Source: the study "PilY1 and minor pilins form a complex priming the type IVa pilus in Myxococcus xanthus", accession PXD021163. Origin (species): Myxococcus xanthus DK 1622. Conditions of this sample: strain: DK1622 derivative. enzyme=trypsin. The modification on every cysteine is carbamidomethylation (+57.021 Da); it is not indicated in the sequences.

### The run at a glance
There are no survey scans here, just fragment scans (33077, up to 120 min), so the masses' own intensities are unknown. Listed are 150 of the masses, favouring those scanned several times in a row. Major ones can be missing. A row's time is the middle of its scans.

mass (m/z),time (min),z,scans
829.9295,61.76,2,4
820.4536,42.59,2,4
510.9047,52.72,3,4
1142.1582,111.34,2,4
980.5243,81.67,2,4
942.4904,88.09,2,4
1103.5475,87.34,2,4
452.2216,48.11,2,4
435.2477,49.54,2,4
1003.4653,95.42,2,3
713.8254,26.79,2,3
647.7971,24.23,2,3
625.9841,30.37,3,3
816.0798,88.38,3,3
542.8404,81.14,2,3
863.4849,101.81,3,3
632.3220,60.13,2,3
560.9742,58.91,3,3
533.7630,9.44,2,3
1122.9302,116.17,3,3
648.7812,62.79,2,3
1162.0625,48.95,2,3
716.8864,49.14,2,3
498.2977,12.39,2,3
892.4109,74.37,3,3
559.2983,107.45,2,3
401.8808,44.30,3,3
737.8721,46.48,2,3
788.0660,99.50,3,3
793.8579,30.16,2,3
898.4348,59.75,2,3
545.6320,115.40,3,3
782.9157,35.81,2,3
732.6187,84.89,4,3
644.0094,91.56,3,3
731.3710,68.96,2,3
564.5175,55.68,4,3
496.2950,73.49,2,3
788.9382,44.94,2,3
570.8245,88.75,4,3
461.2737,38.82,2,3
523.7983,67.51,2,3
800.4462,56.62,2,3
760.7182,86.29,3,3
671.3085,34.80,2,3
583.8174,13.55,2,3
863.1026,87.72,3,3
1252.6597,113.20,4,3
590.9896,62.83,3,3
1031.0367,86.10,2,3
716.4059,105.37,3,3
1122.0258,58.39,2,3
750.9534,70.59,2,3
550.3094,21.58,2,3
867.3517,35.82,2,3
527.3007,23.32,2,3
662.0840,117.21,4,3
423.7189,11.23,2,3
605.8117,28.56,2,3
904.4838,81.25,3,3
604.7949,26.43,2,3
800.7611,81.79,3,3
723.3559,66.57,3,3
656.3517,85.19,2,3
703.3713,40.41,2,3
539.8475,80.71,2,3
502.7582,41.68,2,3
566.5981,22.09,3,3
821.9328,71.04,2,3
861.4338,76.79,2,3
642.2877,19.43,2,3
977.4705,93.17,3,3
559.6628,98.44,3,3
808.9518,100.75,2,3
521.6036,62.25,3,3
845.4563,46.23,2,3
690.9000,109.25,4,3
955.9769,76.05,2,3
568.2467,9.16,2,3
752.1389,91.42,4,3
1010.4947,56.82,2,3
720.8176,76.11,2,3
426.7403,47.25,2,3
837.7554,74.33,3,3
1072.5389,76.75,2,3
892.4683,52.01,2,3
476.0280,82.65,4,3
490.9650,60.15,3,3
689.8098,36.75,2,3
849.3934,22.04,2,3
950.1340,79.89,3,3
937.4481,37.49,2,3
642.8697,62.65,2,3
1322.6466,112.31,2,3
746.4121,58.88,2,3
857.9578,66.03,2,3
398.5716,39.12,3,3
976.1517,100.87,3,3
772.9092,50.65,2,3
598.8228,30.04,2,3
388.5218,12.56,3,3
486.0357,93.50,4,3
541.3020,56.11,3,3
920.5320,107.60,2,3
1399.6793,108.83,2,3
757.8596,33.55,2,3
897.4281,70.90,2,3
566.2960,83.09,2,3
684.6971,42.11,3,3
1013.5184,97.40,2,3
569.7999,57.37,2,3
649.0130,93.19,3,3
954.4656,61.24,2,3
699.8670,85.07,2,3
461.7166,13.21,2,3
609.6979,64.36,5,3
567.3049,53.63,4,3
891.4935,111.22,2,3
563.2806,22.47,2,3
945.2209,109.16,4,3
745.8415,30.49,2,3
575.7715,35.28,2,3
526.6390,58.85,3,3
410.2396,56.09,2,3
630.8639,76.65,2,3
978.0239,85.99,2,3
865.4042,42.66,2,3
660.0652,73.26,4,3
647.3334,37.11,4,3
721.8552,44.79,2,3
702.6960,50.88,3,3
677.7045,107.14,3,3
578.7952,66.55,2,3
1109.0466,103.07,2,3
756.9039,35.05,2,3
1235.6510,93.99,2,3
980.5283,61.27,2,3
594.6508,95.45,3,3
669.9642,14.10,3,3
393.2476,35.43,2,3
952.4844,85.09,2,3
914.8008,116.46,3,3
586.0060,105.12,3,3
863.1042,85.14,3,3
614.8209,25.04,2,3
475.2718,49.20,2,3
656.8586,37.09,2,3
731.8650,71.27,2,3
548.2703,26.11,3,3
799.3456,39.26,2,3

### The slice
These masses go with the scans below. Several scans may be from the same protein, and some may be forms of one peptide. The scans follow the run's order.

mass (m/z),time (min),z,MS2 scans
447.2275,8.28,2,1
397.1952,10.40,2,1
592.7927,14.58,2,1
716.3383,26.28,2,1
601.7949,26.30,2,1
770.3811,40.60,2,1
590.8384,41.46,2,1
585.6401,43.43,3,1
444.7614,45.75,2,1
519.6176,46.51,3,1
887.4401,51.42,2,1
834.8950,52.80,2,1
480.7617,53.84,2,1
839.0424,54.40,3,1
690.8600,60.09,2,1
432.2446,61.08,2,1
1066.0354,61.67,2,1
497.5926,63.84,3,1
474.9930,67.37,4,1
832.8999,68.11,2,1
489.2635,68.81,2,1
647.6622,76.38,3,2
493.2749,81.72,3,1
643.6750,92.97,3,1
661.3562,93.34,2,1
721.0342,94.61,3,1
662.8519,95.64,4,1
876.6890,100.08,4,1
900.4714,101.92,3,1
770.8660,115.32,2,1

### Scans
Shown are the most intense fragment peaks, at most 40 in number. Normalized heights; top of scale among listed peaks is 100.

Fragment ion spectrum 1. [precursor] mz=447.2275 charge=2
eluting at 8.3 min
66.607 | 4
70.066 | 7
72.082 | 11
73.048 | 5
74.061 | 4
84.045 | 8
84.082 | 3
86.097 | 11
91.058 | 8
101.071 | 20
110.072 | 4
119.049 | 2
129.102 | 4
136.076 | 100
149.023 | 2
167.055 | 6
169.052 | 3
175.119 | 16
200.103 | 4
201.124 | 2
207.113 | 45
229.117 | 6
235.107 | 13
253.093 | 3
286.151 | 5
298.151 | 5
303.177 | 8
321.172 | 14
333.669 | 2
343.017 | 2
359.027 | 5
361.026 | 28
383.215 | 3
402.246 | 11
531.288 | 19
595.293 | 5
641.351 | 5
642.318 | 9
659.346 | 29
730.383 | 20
Suggested sequence: YAQEVQR (0.99)
From: Uncharacterized protein (MXAN_3053, Q1D7W2)
Interpreted peaks:
  136.076 immonium Y
  207.113 a2
  659.346 y5
  730.383 y6
  101.071 immonium Q
  531.288 y4
  175.119 y1
  321.172 y5-18^2
  235.107 b2
  402.246 y3
  72.082 immonium V
  642.318 y5-17
  303.177 y2
  84.045 immonium E-18
  229.117 internal-EV
  286.151 y2-17
  200.103 internal-AQ
  201.124 internal-EV-28

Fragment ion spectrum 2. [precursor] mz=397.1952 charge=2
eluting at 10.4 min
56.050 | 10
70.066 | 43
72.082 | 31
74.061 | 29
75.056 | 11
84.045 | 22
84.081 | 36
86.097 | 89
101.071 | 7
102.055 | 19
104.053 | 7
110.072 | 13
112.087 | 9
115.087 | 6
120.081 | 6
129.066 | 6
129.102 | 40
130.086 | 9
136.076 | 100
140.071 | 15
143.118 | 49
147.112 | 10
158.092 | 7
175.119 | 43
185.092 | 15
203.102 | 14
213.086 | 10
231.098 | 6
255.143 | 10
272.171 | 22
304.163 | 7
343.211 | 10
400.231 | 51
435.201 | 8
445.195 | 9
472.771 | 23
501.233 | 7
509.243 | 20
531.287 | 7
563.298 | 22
Suggested sequence: ETYGAPR (0.99)
From: Polyketide synthase (MXAN_4527, Q1D3S8)
Interpreted peaks:
  136.076 immonium Y
  400.231 y4
  70.066 immonium P
  175.119 y1
  74.061 immonium T
  272.171 y2
  563.298 y5
  84.045 immonium E-18
  102.055 a1
  203.102 a2
  255.143 y2-17
  343.211 y3
  213.086 b2-18
  112.087 immonium R-17
  101.071 internal-GA-28
  158.092 y1-17
  231.098 b2
  129.066 internal-GA

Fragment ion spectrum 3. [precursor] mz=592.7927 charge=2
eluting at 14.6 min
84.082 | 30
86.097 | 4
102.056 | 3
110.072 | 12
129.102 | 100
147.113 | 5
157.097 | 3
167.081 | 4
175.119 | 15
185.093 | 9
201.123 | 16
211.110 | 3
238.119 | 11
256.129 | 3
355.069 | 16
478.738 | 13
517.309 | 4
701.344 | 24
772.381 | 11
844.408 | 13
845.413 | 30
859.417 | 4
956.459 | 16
Suggested sequence: VEPSAPAEAGEK (0.90)
From: 3-methyl-2-oxobutanoate hydroxymethyltransferase (panB, Q1DAN9)
Interpreted peaks:
  129.102 y1-18
  84.082 immonium K-17
  701.344 y7
  956.459 y10
  201.123 a2
  478.738 y10^2
  772.381 y8
  238.119 internal-PSA-18
  147.113 y1
  859.417 y9
  211.110 b2-18
  102.056 immonium E
  256.129 internal-PSA

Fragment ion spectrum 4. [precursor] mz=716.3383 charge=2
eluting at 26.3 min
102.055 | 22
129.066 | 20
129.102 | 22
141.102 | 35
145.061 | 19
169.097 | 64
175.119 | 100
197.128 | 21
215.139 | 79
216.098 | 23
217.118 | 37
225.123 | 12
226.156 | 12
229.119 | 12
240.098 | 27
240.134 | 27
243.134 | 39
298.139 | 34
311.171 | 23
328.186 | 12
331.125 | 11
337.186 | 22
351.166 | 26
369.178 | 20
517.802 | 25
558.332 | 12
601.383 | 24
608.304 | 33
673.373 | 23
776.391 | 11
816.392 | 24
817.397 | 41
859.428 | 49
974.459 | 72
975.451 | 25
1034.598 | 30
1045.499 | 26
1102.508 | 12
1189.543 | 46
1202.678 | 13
Suggested sequence: ELSGADGEDQAALR (0.99)
From: Polyketide synthase (MXAN_4527, Q1D3S8)
Interpreted peaks:
  175.119 y1
  215.139 a2
  974.459 y9
  859.428 y8
  1189.543 y12
  243.134 b2
  1045.499 y10
  673.373 y6
  216.098 internal-SGA
  102.055 a1
  129.066 internal-GA
  369.178 b4-18
  145.061 internal-SG
  558.332 y5
  225.123 b2-18
  1102.508 y11
  331.125 internal-SGAD

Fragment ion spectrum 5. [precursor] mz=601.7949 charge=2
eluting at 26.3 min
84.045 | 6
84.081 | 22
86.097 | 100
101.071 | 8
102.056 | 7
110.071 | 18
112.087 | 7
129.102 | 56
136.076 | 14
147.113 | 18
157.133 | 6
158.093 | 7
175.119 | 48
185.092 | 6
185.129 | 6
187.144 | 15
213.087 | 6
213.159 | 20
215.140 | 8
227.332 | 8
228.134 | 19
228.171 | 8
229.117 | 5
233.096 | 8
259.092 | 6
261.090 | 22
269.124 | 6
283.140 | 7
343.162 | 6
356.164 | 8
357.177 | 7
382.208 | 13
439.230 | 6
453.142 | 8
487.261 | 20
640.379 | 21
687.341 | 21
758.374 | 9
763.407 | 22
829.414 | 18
Suggested sequence: EMLAAAEPSQR (0.99)
From: Polyketide synthase (MXAN_4527, Q1D3S8)
Interpreted peaks:
  86.097 immonium L/I
  175.119 y1
  261.090 b2
  687.341 y6
  487.261 y4
  829.414 y8
  758.374 y7
  101.071 immonium Q
  356.164 b3-18
  233.096 a2
  112.087 immonium R-17
  102.056 a1
  158.093 y1-17
  185.129 internal-LA
  185.092 internal-PS
  84.045 immonium E-18
  343.162 internal-AAAE
  157.133 internal-LA-28

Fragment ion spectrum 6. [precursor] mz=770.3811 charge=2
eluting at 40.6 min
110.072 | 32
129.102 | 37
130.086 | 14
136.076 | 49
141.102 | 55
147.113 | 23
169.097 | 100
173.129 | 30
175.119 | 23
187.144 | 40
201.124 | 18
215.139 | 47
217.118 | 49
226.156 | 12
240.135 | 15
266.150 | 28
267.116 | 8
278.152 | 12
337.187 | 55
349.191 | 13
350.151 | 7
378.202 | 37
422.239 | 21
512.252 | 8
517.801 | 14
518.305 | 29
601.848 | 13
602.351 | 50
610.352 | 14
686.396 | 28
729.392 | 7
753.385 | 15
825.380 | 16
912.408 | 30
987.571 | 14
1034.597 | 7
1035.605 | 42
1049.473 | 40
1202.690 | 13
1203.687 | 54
Suggested sequence: TLYLHSSPEYAMK (0.99)
From: Lysyl-tRNA synthetase-related protein GenX (MXAN_5579, Q1D0V5)
Interpreted peaks:
  136.076 immonium Y
  215.139 b2
  187.144 a2
  1049.473 y9
  378.202 b3
  129.102 y1-18
  110.072 immonium H
  912.408 y8
  147.113 y1
  825.380 y7
  130.086 y1-17
  349.191 y3
  278.152 y2
  512.252 y4

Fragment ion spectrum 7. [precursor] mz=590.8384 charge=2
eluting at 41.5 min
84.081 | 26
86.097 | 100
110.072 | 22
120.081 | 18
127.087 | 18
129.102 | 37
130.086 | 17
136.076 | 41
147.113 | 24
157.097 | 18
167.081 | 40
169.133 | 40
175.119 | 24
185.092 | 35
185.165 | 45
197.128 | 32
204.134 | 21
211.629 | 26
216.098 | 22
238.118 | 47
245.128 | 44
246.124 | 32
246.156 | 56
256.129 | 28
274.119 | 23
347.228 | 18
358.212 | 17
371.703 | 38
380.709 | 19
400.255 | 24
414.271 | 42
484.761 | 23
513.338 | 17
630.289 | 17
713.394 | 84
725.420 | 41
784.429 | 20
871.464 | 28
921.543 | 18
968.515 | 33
Suggested sequence: LVPSAPVVGDAR (0.99)
From: Polyketide synthase (MXAN_4527, Q1D3S8)
Interpreted peaks:
  86.097 immonium L/I
  713.394 y7
  246.156 y2
  238.118 internal-PSA-18
  185.165 a2
  968.515 y10
  871.464 y9
  256.129 internal-PSA
  175.119 y1
  484.761 y10^2
  784.429 y8

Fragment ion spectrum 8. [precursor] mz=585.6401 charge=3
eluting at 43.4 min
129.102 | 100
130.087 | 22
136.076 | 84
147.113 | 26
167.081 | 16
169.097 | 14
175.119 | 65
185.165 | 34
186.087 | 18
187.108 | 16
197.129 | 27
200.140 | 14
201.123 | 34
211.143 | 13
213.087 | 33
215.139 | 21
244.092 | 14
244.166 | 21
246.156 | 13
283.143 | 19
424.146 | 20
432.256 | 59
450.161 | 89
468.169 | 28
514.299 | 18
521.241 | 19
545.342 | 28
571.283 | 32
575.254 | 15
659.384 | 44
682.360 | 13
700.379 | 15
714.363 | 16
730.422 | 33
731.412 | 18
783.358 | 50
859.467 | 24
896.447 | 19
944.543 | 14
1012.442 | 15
Suggested sequence: KEGGQAPDLEANLSVAR (0.99)
From: BatE protein (MXAN_5659, Q1D0M6)
Interpreted peaks:
  175.119 y1
  432.256 y4
  783.358 b8
  659.384 y6
  730.422 y7
  571.283 b6
  545.342 y5
  859.467 y8
  896.447 b9
  244.092 internal-EGG
  246.156 y2

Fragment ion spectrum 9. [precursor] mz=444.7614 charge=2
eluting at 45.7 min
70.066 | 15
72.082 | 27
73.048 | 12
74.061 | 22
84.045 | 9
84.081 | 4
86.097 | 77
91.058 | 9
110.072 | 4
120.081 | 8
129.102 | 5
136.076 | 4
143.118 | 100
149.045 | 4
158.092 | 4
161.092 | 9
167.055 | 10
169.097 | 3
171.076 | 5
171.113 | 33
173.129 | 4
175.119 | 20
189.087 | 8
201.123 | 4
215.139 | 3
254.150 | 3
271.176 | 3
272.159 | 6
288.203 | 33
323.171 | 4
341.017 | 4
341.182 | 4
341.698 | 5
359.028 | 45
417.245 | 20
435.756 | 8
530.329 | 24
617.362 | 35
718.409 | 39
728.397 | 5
Suggested sequence: GLTSIELR (0.99)
From: Uncharacterized protein (MXAN_3053, Q1D7W2)
Interpreted peaks:
  143.118 a2
  86.097 immonium L/I
  718.409 y6
  617.362 y5
  171.113 b2
  288.203 y2
  530.329 y4
  74.061 immonium T
  417.245 y3
  175.119 y1
  84.045 immonium E-18
  161.092 internal-TS-28
  435.756 p-18^2
  189.087 internal-TS
  272.159 b3
  171.076 internal-TS-18
  341.182 b4-18
  201.123 internal-SI
  173.129 internal-SI-28
  158.092 y1-17
  271.176 y2-17
  254.150 b3-18
  215.139 internal-LT

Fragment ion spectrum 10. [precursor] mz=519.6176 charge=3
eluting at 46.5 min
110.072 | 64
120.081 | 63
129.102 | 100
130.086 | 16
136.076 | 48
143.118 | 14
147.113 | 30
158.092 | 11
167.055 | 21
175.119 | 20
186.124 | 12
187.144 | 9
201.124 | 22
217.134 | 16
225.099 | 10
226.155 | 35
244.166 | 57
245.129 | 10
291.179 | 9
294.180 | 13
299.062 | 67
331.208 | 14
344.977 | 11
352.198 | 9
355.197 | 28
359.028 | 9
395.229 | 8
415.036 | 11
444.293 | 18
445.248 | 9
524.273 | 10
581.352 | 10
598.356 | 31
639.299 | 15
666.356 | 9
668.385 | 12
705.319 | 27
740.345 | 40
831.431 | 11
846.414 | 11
Suggested sequence: LTHFGVAYSHLVGR (0.95)
From: Serine/threonine kinase family protein (MXAN_4371, Q1D479)
Interpreted peaks:
  110.072 immonium H
  120.081 immonium F
  136.076 immonium Y
  175.119 y1
  444.293 y4
  331.208 y3
  668.385 y6
  158.092 y1-17
  581.352 y5
  291.179 y5^2
  187.144 a2
  352.198 b3

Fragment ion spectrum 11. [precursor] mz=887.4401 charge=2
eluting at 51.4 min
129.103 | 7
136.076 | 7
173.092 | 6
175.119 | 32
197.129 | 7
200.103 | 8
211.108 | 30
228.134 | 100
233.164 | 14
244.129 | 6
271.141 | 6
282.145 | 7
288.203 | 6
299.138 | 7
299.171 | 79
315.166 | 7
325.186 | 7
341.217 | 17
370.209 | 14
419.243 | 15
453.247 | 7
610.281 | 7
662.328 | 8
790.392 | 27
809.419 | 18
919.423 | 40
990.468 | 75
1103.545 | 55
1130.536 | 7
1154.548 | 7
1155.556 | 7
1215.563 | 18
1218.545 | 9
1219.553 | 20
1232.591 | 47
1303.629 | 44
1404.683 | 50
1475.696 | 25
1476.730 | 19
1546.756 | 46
Suggested sequence: VQAATAELAEQNEMLR (0.99)
From: histidine kinase (MXAN_1553, Q1DC18)
Interpreted peaks:
  228.134 b2
  299.171 b3
  990.468 y8
  1103.545 y9
  1404.683 y12
  1232.591 y10
  1546.756 y14
  1303.629 y11
  919.423 y7
  175.119 y1
  211.108 b2-17
  790.392 y6
  1215.563 y10-17
  419.243 y3
  370.209 b4
  200.103 internal-QA
  662.328 y5
  315.166 internal-AATA
  453.247 b5-18
  282.145 b3-17
  173.092 internal-AT
  271.141 internal-QAA
  288.203 y2
  244.129 internal-AAT

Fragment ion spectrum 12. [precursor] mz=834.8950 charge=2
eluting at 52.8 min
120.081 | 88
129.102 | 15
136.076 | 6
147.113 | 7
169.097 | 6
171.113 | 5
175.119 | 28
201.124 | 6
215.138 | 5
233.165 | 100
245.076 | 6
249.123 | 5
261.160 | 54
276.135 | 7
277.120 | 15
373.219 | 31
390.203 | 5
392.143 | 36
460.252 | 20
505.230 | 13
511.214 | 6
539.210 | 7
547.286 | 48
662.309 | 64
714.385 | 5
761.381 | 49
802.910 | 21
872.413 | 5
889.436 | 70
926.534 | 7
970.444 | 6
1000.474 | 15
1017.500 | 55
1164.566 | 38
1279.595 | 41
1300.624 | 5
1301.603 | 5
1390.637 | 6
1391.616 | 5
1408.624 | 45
Suggested sequence: IFEDFQQVDSSPTR (0.99)
From: histidine kinase (MXAN_1553, Q1DC18)
Interpreted peaks:
  233.165 a2
  120.081 immonium F
  889.436 y8
  662.309 y6
  1017.500 y9
  261.160 b2
  761.381 y7
  547.286 y5
  1408.624 y12
  1279.595 y11
  1164.566 y10
  392.143 internal-FED
  373.219 y3
  175.119 y1
  460.252 y4
  1000.474 y9-17
  277.120 internal-FE
  505.230 b4
  276.135 internal-FQ
  539.210 internal-FEDF
  1390.637 y12-18
  245.076 internal-ED
  872.413 y8-17
  390.203 b3
  249.123 internal-FE-28
  1391.616 y12-17

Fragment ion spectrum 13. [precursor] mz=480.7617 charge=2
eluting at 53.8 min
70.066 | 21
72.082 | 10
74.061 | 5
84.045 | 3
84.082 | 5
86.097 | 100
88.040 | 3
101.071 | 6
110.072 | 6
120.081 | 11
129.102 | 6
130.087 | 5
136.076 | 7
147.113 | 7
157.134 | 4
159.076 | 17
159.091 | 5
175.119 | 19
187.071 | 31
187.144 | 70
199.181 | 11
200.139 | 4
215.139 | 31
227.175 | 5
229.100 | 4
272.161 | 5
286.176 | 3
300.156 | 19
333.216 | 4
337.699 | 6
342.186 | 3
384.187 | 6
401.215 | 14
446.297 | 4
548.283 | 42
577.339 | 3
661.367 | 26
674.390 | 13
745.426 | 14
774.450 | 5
Suggested sequence: DALIFPER (0.50) or DALLFPER (0.50)
Leucine and isoleucine cannot be told apart here.
From: Uncharacterized protein (MXAN_3053, Q1D7W2)
Interpreted peaks (top candidate):
  86.097 immonium L/I
  548.283 y4
  187.071 b2
  661.367 y5
  70.066 immonium P
  300.156 b3
  175.119 y1
  159.076 a2
  401.215 y3
  120.081 immonium F
  199.181 internal-LI-28
  384.187 y3-17
  774.450 y6
  272.161 a3
  227.175 internal-LI
  88.040 a1
  84.045 immonium E-18
Looks chimeric with: TLAPMLSVK [z=2] - y1 147.113, b2 215.139, b3 286.176, y4 446.297, y5 577.339, y6 674.390, y7 745.426

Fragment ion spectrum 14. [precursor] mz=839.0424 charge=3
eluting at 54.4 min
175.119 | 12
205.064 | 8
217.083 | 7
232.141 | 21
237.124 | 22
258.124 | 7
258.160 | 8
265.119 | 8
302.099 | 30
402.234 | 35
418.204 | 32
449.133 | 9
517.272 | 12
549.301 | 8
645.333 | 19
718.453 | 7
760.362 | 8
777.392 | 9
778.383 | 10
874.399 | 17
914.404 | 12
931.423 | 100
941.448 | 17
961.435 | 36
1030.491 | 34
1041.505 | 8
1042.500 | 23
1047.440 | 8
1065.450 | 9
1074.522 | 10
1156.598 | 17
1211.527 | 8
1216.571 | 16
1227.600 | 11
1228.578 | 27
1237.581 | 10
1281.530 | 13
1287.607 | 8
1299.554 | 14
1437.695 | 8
Suggested sequence: TYSGPESGTGAGYAWVGNDQVGEGR (0.99)
From: Polyketide cyclase (MXAN_6187, Q1CZ55)
Interpreted peaks:
  931.423 y9
  1030.491 y10
  418.204 y4
  237.124 a2
  232.141 y2
  645.333 y6
  874.399 y8
  1216.571 y11
  1299.554 b14
  1281.530 b14-18
  517.272 y5
  175.119 y1
  914.404 y9-17
  1065.450 b12
  760.362 y7
  1047.440 b12-18
  265.119 b2
  1287.607 y12
  258.124 internal-AW
  217.083 internal-ES

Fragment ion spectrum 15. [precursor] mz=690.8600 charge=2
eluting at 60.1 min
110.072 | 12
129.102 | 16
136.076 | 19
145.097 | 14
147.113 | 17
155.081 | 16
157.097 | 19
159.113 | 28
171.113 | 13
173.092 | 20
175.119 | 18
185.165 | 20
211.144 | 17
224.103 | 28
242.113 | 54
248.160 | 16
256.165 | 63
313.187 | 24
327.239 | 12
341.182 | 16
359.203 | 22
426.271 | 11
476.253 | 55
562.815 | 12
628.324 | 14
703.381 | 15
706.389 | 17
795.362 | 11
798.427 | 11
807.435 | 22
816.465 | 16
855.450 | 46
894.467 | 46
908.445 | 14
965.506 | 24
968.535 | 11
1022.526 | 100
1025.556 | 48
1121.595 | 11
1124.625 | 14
Suggested sequence: ATSVGASTAEALFR (0.99)
From: Uncharacterized protein (MXAN_3053, Q1D7W2)
Interpreted peaks:
  1022.526 y10
  242.113 b3-18
  894.467 y8
  965.506 y9
  807.435 y7
  173.092 b2
  175.119 y1
  706.389 y6
  155.081 b2-18
  341.182 b4-18
  145.097 a2
  1121.595 y11
Looks chimeric with: VGVVGLGGLGHMGVK [z=2] - y1 147.113, b2 157.097, b3 256.165, y6 628.324, y8 798.427, y9 855.450, y10 968.535, y11 1025.556, y12 1124.625

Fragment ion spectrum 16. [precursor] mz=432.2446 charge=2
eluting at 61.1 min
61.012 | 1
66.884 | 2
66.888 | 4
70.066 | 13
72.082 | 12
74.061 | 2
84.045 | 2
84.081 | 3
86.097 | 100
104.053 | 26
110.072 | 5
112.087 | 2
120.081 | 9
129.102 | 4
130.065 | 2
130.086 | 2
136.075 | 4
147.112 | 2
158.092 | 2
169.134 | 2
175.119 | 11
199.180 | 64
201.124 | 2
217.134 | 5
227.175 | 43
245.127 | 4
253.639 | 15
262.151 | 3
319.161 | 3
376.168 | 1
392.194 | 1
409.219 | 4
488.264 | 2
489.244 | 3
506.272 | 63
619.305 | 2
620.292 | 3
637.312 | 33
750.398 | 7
Suggested sequence: LLMPFSR (0.99)
From: Ferredoxin, 2Fe-2S (MXAN_2926, Q1D886)
Interpreted peaks:
  86.097 immonium L/I
  199.180 a2
  506.272 y4
  227.175 b2
  637.312 y5
  104.053 immonium M
  253.639 y4^2
  70.066 immonium P
  175.119 y1
  120.081 immonium F
  750.398 y6
  245.127 y2-17
  409.219 y3
  489.244 y4-17
  319.161 y5^2
  262.151 y2
  620.292 y5-17
  619.305 y5-18
  158.092 y1-17
  488.264 y4-18
  112.087 immonium R-17
  392.194 y3-17
  376.168 internal-MPF

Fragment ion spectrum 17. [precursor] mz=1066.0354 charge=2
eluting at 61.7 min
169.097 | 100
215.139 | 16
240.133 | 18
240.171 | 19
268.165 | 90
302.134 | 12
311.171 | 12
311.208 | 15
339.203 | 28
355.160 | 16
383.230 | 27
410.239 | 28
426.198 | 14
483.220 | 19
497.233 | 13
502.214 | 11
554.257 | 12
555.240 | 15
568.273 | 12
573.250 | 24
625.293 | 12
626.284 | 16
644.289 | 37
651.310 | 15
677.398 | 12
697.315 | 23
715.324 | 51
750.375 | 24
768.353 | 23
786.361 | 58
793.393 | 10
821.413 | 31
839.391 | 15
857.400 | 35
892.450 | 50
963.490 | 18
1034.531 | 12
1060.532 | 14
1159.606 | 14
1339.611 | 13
Suggested sequence: AETEAAAAAAPAGEGAPAVAAPAVP (0.90)
From: Polyketide cyclase (MXAN_6187, Q1CZ55)
Interpreted peaks:
  268.165 y3-18
  786.361 b9
  715.324 b8
  644.289 b7
  857.400 b10
  410.239 internal-PAVAA
  339.203 internal-APAV
  383.230 y4
  573.250 b6
  697.315 b8-18
  768.353 b9-18
  483.220 internal-PAGEGA
  240.133 internal-AAP
  626.284 b7-18
  215.139 y2
  355.160 internal-PAGE
  839.391 b10-18
  555.240 b6-18
  1159.606 y14-18
  1339.611 b16
  302.134 b3
  311.171 internal-AAAP
  502.214 b5

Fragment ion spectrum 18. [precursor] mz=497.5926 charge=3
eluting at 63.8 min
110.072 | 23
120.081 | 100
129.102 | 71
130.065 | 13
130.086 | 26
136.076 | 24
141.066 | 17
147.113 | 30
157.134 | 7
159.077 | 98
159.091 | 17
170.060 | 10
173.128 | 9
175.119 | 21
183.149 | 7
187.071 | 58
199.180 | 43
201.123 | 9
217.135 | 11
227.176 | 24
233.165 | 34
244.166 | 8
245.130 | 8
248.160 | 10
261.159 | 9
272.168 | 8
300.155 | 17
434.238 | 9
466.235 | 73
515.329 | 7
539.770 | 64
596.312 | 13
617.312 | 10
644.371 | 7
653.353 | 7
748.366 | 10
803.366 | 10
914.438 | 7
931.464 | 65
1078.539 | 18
Suggested sequence: DALIFPERDWTK (0.50) or DALLFPERDWTK (0.50)
Leucine and isoleucine cannot be told apart here.
From: Uncharacterized protein (MXAN_3053, Q1D7W2)
Interpreted peaks (top candidate):
  120.081 immonium F
  159.077 a2
  466.235 y7^2
  129.102 y1-18
  931.464 y7
  539.770 y8^2
  187.071 b2
  199.180 internal-LI-28
  233.165 internal-IF-28
  147.113 y1
  130.086 y1-17
  227.176 internal-LI
  1078.539 y8
  300.155 b3
  159.091 immonium W
  596.312 y9^2
  217.135 internal-FP-28
  248.160 y2
  261.159 internal-IF
  434.238 y3
  245.130 internal-FP
  914.438 y7-17

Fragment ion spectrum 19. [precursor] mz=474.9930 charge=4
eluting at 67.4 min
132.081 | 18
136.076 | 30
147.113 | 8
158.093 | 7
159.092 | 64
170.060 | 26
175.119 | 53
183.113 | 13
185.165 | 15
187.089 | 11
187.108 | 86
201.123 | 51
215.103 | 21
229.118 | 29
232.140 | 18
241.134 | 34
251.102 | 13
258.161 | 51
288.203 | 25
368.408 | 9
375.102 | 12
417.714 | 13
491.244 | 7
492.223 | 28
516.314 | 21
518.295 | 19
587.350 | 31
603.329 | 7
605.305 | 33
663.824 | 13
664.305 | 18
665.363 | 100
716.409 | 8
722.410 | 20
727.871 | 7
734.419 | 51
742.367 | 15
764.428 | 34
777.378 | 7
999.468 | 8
Suggested sequence: VEDVKDIVEQHLMEGR (0.99)
From: Ferredoxin, 2Fe-2S (MXAN_2926, Q1D886)
Interpreted peaks:
  175.119 y1
  201.123 a2
  605.305 y5
  229.118 b2
  492.223 y4
  232.140 y2
  742.367 y6
  663.824 y11^2
  999.468 y8
  727.871 y12^2
  158.093 y1-17

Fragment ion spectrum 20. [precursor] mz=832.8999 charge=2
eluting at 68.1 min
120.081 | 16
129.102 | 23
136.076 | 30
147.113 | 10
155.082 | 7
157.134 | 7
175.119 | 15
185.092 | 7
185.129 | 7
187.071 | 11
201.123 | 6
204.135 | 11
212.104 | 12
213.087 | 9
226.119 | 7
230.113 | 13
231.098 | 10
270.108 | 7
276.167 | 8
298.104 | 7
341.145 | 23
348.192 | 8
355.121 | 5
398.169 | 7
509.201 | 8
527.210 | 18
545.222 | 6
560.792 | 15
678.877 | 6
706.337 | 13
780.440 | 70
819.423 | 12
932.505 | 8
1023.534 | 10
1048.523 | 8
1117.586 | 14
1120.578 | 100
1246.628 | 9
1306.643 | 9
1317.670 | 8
Suggested sequence: GATEGEPGADPLFFTR (0.90)
From: Lysyl-tRNA synthetase-related protein GenX (MXAN_5579, Q1D0V5)
Interpreted peaks:
  1120.578 y10
  780.440 y6
  341.145 b4-18
  527.210 b6-18
  120.081 immonium F
  560.792 y10^2
  175.119 y1
  230.113 b3
  212.104 b3-18
  187.071 internal-EG
  231.098 internal-TE
  1023.534 y9
  1306.643 y12
  213.087 internal-DP
  276.167 y2
  398.169 b5-18
  226.119 internal-PGA
  185.092 internal-DP-28
  155.082 internal-PG
  545.222 b6

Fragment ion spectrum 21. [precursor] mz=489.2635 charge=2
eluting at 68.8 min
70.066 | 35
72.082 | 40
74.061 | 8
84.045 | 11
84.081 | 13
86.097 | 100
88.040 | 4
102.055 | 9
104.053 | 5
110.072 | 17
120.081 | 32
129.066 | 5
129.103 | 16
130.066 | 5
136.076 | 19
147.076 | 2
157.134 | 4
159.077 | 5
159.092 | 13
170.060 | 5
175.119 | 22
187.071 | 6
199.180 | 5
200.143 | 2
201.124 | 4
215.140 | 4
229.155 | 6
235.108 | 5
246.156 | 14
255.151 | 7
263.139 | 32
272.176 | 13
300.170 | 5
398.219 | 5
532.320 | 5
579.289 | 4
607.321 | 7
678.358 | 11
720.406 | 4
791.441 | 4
Suggested sequence: WLVFADAR (0.99)
From: Polyketide synthase (MXAN_4527, Q1D3S8)
Interpreted peaks:
  86.097 immonium L/I
  72.082 immonium V
  120.081 immonium F
  175.119 y1
  246.156 y2
  272.176 a2
  159.092 immonium W
  678.358 y6
  187.071 internal-AD
  300.170 b2
  159.077 internal-AD-28
  579.289 y5
  88.040 immonium D
  791.441 y7

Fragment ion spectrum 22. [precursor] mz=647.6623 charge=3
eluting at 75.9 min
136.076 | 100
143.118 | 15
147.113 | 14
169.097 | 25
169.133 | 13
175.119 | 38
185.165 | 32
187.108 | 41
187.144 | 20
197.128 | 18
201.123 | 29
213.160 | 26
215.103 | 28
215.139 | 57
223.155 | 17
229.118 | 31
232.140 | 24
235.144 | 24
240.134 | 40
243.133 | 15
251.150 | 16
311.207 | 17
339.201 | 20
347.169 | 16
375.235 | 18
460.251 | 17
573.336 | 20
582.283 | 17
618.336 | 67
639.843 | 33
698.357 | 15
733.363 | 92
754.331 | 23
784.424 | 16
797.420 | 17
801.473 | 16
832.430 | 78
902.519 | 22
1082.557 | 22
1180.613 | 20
Suggested sequence: DVYVADPVDAVVHEGLSR (0.90) or EIPAAVGGEDGIVDGWTVR (0.05)
Different peptides fit this precursor.
From: Beta lactamase family protein (MXAN_7171, Q1CWD9)
Interpreted peaks (top candidate):
  136.076 immonium Y
  187.108 a2
  175.119 y1
  639.843 y12^2
  215.103 b2
  1082.557 y10
  375.235 y3
  797.420 y7
  698.357 y6

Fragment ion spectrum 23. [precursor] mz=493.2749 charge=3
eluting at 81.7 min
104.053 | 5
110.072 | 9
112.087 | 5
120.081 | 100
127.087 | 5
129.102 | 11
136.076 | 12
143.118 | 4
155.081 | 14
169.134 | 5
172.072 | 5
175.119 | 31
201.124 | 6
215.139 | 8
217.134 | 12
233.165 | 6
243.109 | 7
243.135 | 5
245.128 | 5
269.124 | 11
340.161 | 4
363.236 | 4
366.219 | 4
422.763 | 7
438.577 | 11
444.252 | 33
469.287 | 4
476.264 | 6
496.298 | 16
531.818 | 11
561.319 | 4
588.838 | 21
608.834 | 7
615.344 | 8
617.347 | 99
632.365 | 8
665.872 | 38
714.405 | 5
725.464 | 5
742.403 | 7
Suggested sequence: FPGNAFLVAMVRR (0.99)
From: Uncharacterized protein (MXAN_3053, Q1D7W2)
Interpreted peaks:
  120.081 immonium F
  617.347 y11^2
  665.872 y12^2
  444.252 y12^3
  175.119 y1
  588.838 y10^2
  496.298 y8^2
  155.081 internal-PG
  217.134 a2
  531.818 y9^2
  269.124 internal-PGN
  615.344 y5-17
  632.365 y5
  243.109 internal-GNA
  608.834 y11-17^2
  422.763 y7^2
  104.053 immonium M
  127.087 internal-PG-28
  245.128 b2
  172.072 internal-GN
  112.087 immonium R-17
  714.405 y6-17
  340.161 internal-PGNA
  366.219 y6^2

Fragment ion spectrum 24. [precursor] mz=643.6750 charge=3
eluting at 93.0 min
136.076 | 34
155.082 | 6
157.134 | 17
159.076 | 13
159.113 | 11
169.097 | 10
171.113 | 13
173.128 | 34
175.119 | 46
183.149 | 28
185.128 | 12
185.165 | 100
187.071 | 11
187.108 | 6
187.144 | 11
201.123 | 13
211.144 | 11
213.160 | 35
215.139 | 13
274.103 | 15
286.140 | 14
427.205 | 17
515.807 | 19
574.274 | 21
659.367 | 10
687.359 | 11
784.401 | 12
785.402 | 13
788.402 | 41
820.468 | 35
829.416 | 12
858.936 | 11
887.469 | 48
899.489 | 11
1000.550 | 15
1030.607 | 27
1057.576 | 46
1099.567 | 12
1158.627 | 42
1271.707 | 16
Suggested sequence: VLGDSGELTGIVTLFHDR (0.99)
From: histidine kinase (MXAN_1553, Q1DC18)
Interpreted peaks:
  185.165 a2
  887.469 y7
  1057.576 y9
  175.119 y1
  1158.627 y10
  788.402 y6
  213.160 b2
  173.128 internal-VT-28
  574.274 y4
  427.205 y3
  1271.707 y11
  1000.550 y8
  274.103 internal-SGE
  286.140 internal-LGD
  201.123 internal-VT
  171.113 internal-LG
  159.076 internal-TG
  215.139 internal-LT
  187.144 internal-LT-28
  858.936 y16^2
  687.359 y5
  187.071 internal-GE

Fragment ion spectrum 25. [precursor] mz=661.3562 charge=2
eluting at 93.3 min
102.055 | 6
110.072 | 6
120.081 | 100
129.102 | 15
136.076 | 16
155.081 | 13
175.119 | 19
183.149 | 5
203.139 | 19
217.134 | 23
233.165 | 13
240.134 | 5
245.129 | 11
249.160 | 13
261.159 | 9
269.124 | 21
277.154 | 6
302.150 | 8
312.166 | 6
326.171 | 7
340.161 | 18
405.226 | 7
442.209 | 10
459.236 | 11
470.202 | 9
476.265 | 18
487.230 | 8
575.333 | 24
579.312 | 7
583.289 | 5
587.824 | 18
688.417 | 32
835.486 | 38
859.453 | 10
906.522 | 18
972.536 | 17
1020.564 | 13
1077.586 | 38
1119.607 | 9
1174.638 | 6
Relative to scan 23, the neutral mass is about 156.11 Da lighter. The peaks in common include scan 23's b2 and y1. Moved by the same mass, divided by the ion's charge: scan 23's y5 to 476.265 (y4 here), y12^2 to 587.824 (y11^2 here).
Suggested sequence: FPGNAFLVAMVR (0.99)
From: Uncharacterized protein (MXAN_3053, Q1D7W2)
Interpreted peaks:
  120.081 immonium F
  1077.586 y10
  835.486 y7
  688.417 y6
  575.333 y5
  217.134 a2
  269.124 internal-PGN
  175.119 y1
  340.161 internal-PGNA
  476.265 y4
  906.522 y8
  587.824 y11^2
  233.165 internal-FL-28
  155.081 internal-PG
  1020.564 y9
  245.129 b2
  459.236 y4-17
  261.159 internal-FL
  470.202 b5-17
  487.230 b5
  302.150 b3
  579.312 y11-17^2
  405.226 y3
  1174.638 y11

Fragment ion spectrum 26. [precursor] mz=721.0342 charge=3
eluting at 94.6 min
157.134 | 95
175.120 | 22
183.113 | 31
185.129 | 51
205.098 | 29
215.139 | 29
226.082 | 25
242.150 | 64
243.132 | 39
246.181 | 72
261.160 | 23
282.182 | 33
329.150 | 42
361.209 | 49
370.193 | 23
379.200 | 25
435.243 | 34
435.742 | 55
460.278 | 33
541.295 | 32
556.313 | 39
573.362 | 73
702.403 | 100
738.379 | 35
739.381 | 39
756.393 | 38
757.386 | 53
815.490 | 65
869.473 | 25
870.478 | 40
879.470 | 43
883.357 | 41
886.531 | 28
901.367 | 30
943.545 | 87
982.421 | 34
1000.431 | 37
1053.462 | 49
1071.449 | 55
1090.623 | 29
Suggested sequence: ENYLDHEVAFGALELVDVK (0.99)
From: Uncharacterized protein (MXAN_3053, Q1D7W2)
Interpreted peaks:
  702.403 y6
  157.134 internal-AL-28
  943.545 y9
  573.362 y5
  246.181 y2
  815.490 y7
  242.150 internal-GAL
  185.129 internal-AL
  1053.462 b9-18
  361.209 y3
  883.357 b7-18
  243.132 internal-LE
  1000.431 b8
  982.421 b8-18
  460.278 y4
  901.367 b7
  205.098 internal-FG
  215.139 internal-LE-28
  1090.623 y10
  886.531 y8
  869.473 y16-17^2
  226.082 b2-18

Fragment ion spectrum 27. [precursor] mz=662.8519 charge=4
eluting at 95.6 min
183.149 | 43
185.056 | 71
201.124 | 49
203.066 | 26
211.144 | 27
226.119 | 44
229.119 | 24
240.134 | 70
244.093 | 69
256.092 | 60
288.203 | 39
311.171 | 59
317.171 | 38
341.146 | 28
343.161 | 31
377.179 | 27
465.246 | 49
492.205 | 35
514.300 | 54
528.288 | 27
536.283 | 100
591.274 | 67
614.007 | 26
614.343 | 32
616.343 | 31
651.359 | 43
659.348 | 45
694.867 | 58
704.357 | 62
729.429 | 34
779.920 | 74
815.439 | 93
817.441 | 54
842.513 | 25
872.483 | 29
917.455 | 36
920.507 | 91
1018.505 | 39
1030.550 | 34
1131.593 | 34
Suggested sequence: DSAPGAPAAAPLAGLASVITHEHPELR (0.90)
From: Polyketide synthase (MXAN_4527, Q1D3S8)
Interpreted peaks:
  815.439 y15^2
  920.507 y17^2
  779.920 y14^2
  185.056 b2-18
  240.134 internal-APA
  256.092 b3-18
  311.171 internal-APAA
  694.867 y12^2
  514.300 y4
  465.246 internal-PGAPAA
  659.348 y11^2
  226.119 internal-APG
  651.359 y5
  183.149 internal-PL-28
  288.203 y2
  1018.505 y8
  917.455 y7
  1131.593 y9
  614.343 y17^3 13C
  211.144 internal-PL
  614.007 y17^3
  203.066 b2

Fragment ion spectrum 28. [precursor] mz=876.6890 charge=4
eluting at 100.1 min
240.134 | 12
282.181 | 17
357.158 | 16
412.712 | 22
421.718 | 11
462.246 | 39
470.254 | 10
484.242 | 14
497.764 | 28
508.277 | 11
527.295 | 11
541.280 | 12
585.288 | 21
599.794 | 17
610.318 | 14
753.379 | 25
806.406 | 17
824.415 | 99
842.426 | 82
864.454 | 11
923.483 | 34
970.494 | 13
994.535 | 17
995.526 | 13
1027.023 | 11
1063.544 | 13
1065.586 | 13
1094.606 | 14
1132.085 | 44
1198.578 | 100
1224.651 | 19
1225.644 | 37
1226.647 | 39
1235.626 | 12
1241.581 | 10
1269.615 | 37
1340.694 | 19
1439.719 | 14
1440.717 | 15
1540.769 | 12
Suggested sequence: TPSLADPAAVASCPLAVNDLTGLAPMQPGAFGTHR (0.85)
From: Uncharacterized protein (MXAN_3053, Q1D7W2)
Interpreted peaks:
  1198.578 y11
  824.415 b9
  842.426 y8
  1132.085 y22^2
  1269.615 y12
  923.483 b10
  753.379 b8
  412.712 y8-18^2
  585.288 b6
  806.406 b9-18
  282.181 internal-PLA
  599.794 y11^2
  357.158 internal-PMQ
  1440.717 y14 13C
  484.242 internal-PSLAD
  1439.719 y14
  610.318 internal-PLAVND
  1063.544 b12-18
  970.494 y9
  1540.769 y15
  240.134 internal-PAA
  421.718 y8^2
  1027.023 y20^2
  1241.581 b13

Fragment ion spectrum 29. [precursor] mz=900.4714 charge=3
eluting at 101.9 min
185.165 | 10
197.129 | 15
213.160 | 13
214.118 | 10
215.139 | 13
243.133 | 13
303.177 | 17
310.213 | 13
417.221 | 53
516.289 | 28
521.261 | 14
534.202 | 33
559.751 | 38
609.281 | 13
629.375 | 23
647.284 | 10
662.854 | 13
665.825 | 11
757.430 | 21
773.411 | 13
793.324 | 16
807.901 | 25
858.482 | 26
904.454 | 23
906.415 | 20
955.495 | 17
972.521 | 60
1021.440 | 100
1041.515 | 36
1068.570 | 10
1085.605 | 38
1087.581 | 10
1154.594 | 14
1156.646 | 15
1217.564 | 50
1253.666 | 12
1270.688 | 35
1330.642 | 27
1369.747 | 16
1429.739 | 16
Suggested sequence: RDENFMLDPVLVNALNTQLVNQR (0.99)
From: Uncharacterized protein (MXAN_3053, Q1D7W2)
Interpreted peaks:
  1021.440 b8
  972.521 y8
  417.221 y3
  1217.564 b10
  1085.605 y9
  559.751 b9^2
  1270.688 y11
  516.289 y4
  1330.642 b11
  858.482 y7
  807.901 b14^2
  629.375 y5
  757.430 y6
  906.415 b7
  303.177 y2
  955.495 y8-17
  1369.747 y12
  793.324 b6
  197.129 internal-PV
  1156.646 y10
  213.160 internal-VL
  310.213 internal-PVL
  609.281 b10^2
  1253.666 y11-17
  665.825 b11^2
  214.118 internal-VN
  1068.570 y9-17
  185.165 internal-VL-28

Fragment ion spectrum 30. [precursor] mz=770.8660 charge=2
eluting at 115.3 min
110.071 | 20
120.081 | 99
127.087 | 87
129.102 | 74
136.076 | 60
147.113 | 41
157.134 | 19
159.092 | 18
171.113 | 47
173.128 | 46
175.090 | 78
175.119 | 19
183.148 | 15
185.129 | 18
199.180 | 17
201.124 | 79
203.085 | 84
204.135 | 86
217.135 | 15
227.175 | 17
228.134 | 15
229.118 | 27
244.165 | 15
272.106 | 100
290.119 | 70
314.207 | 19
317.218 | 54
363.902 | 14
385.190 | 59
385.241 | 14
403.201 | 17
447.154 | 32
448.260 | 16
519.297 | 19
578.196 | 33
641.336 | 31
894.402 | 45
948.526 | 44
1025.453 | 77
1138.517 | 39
Suggested sequence: AMSLLMDMEAMIGK (0.99)
From: Polyketide cyclase (MXAN_6187, Q1CZ55)
Interpreted peaks:
  272.106 b3-18
  204.135 y2
  203.085 b2
  201.124 internal-SL
  175.090 a2
  1025.453 y9
  129.102 y1-18
  290.119 b3
  385.190 b4-18
  317.218 y3
  171.113 internal-IG
  173.128 internal-SL-28
  894.402 y8
  147.113 y1
  1138.517 y10
  447.154 internal-DMEA
  314.207 internal-SLL
  519.297 y5
  227.175 internal-LL
  403.201 b4
  199.180 internal-LL-28
  448.260 y4

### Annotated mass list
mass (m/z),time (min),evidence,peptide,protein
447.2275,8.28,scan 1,YAQEVQR,Uncharacterized protein (Q1D7W2)
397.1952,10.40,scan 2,ETYGAPR,Polyketide synthase (Q1D3S8)
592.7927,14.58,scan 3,VEPSAPAEAGEK,panB
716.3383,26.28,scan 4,ELSGADGEDQAALR,Polyketide synthase (Q1D3S8)
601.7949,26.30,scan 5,EMLAAAEPSQR,Polyketide synthase (Q1D3S8)
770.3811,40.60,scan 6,TLYLHSSPEYAMK,Lysyl-tRNA synthetase-related protein GenX (Q1D0V5)
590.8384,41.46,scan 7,LVPSAPVVGDAR,Polyketide synthase (Q1D3S8)
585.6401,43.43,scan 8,KEGGQAPDLEANLSVAR,BatE protein (Q1D0M6)
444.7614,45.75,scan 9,GLTSIELR,Uncharacterized protein (Q1D7W2)
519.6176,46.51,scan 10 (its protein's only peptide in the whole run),LTHFGVAYSHLVGR,Serine/threonine kinase family protein (Q1D479) (rests on one peptide)
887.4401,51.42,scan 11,VQAATAELAEQNEMLR,histidine kinase (Q1DC18)
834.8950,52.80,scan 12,IFEDFQQVDSSPTR,histidine kinase (Q1DC18)
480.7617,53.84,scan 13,DALIFPER (I or L uncertain),Uncharacterized protein (Q1D7W2)
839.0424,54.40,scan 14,TYSGPESGTGAGYAWVGNDQVGEGR,Polyketide cyclase (Q1CZ55)
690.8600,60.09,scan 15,ATSVGASTAEALFR,Uncharacterized protein (Q1D7W2)
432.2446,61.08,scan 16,LLMPFSR,"Ferredoxin, 2Fe-2S (Q1D886)"
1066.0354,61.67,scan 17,AETEAAAAAAPAGEGAPAVAAPAVP,Polyketide cyclase (Q1CZ55)
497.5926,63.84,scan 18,DALIFPERDWTK (I or L uncertain),Uncharacterized protein (Q1D7W2)
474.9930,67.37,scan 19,VEDVKDIVEQHLMEGR,"Ferredoxin, 2Fe-2S (Q1D886)"
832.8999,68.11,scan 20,GATEGEPGADPLFFTR,Lysyl-tRNA synthetase-related protein GenX (Q1D0V5)
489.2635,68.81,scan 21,WLVFADAR,Polyketide synthase (Q1D3S8)
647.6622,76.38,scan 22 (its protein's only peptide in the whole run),DVYVADPVDAVVHEGLSR,Beta lactamase family protein (Q1CWD9) (rests on one peptide)
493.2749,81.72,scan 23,FPGNAFLVAMVRR,Uncharacterized protein (Q1D7W2)
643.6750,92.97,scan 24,VLGDSGELTGIVTLFHDR,histidine kinase (Q1DC18)
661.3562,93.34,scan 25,FPGNAFLVAMVR,Uncharacterized protein (Q1D7W2)
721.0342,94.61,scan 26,ENYLDHEVAFGALELVDVK,Uncharacterized protein (Q1D7W2)
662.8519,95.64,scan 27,DSAPGAPAAAPLAGLASVITHEHPELR,Polyketide synthase (Q1D3S8)
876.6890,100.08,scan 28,TPSLADPAAVASCPLAVNDLTGLAPMQPGAFGTHR,Uncharacterized protein (Q1D7W2)
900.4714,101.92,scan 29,RDENFMLDPVLVNALNTQLVNQR,Uncharacterized protein (Q1D7W2)
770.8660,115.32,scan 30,AMSLLMDMEAMIGK,Polyketide cyclase (Q1CZ55)

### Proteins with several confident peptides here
- Scans 1, 9, 13, 15, 18, 23, 25, 26, 28 and 29: 10 peptides of Uncharacterized protein (MXAN_3053, Q1D7W2). These scans cover residues 114-149, 203-242 and 327-381 of its 381 residues.
- Scans 2, 4, 5, 7, 21 and 27: 6 peptides of Polyketide synthase (MXAN_4527, Q1D3S8). These scans cover residues 354-360, 1248-1255, 1376-1402, 1727-1737, 2940-2953 and 2962-2973 of its 5182 residues.
- Scans 6 and 20: 2 peptides of Lysyl-tRNA synthetase-related protein GenX (MXAN_5579, Q1D0V5). These scans cover residues 77-89 and 148-163 of its 346 residues.
- Scans 11, 12 and 24: 3 peptides of histidine kinase (MXAN_1553, Q1DC18). These scans cover residues 408-425, 449-464 and 647-660 of its 706 residues.
- Scans 14, 17 and 30: 3 peptides of Polyketide cyclase (MXAN_6187, Q1CZ55). These scans cover residues 68-92, 147-160 and 195-219 of its 219 residues.
- Scans 16 and 19: 2 peptides of Ferredoxin, 2Fe-2S (MXAN_2926, Q1D886). These scans cover residues 81-96 and 101-107 of its 113 residues.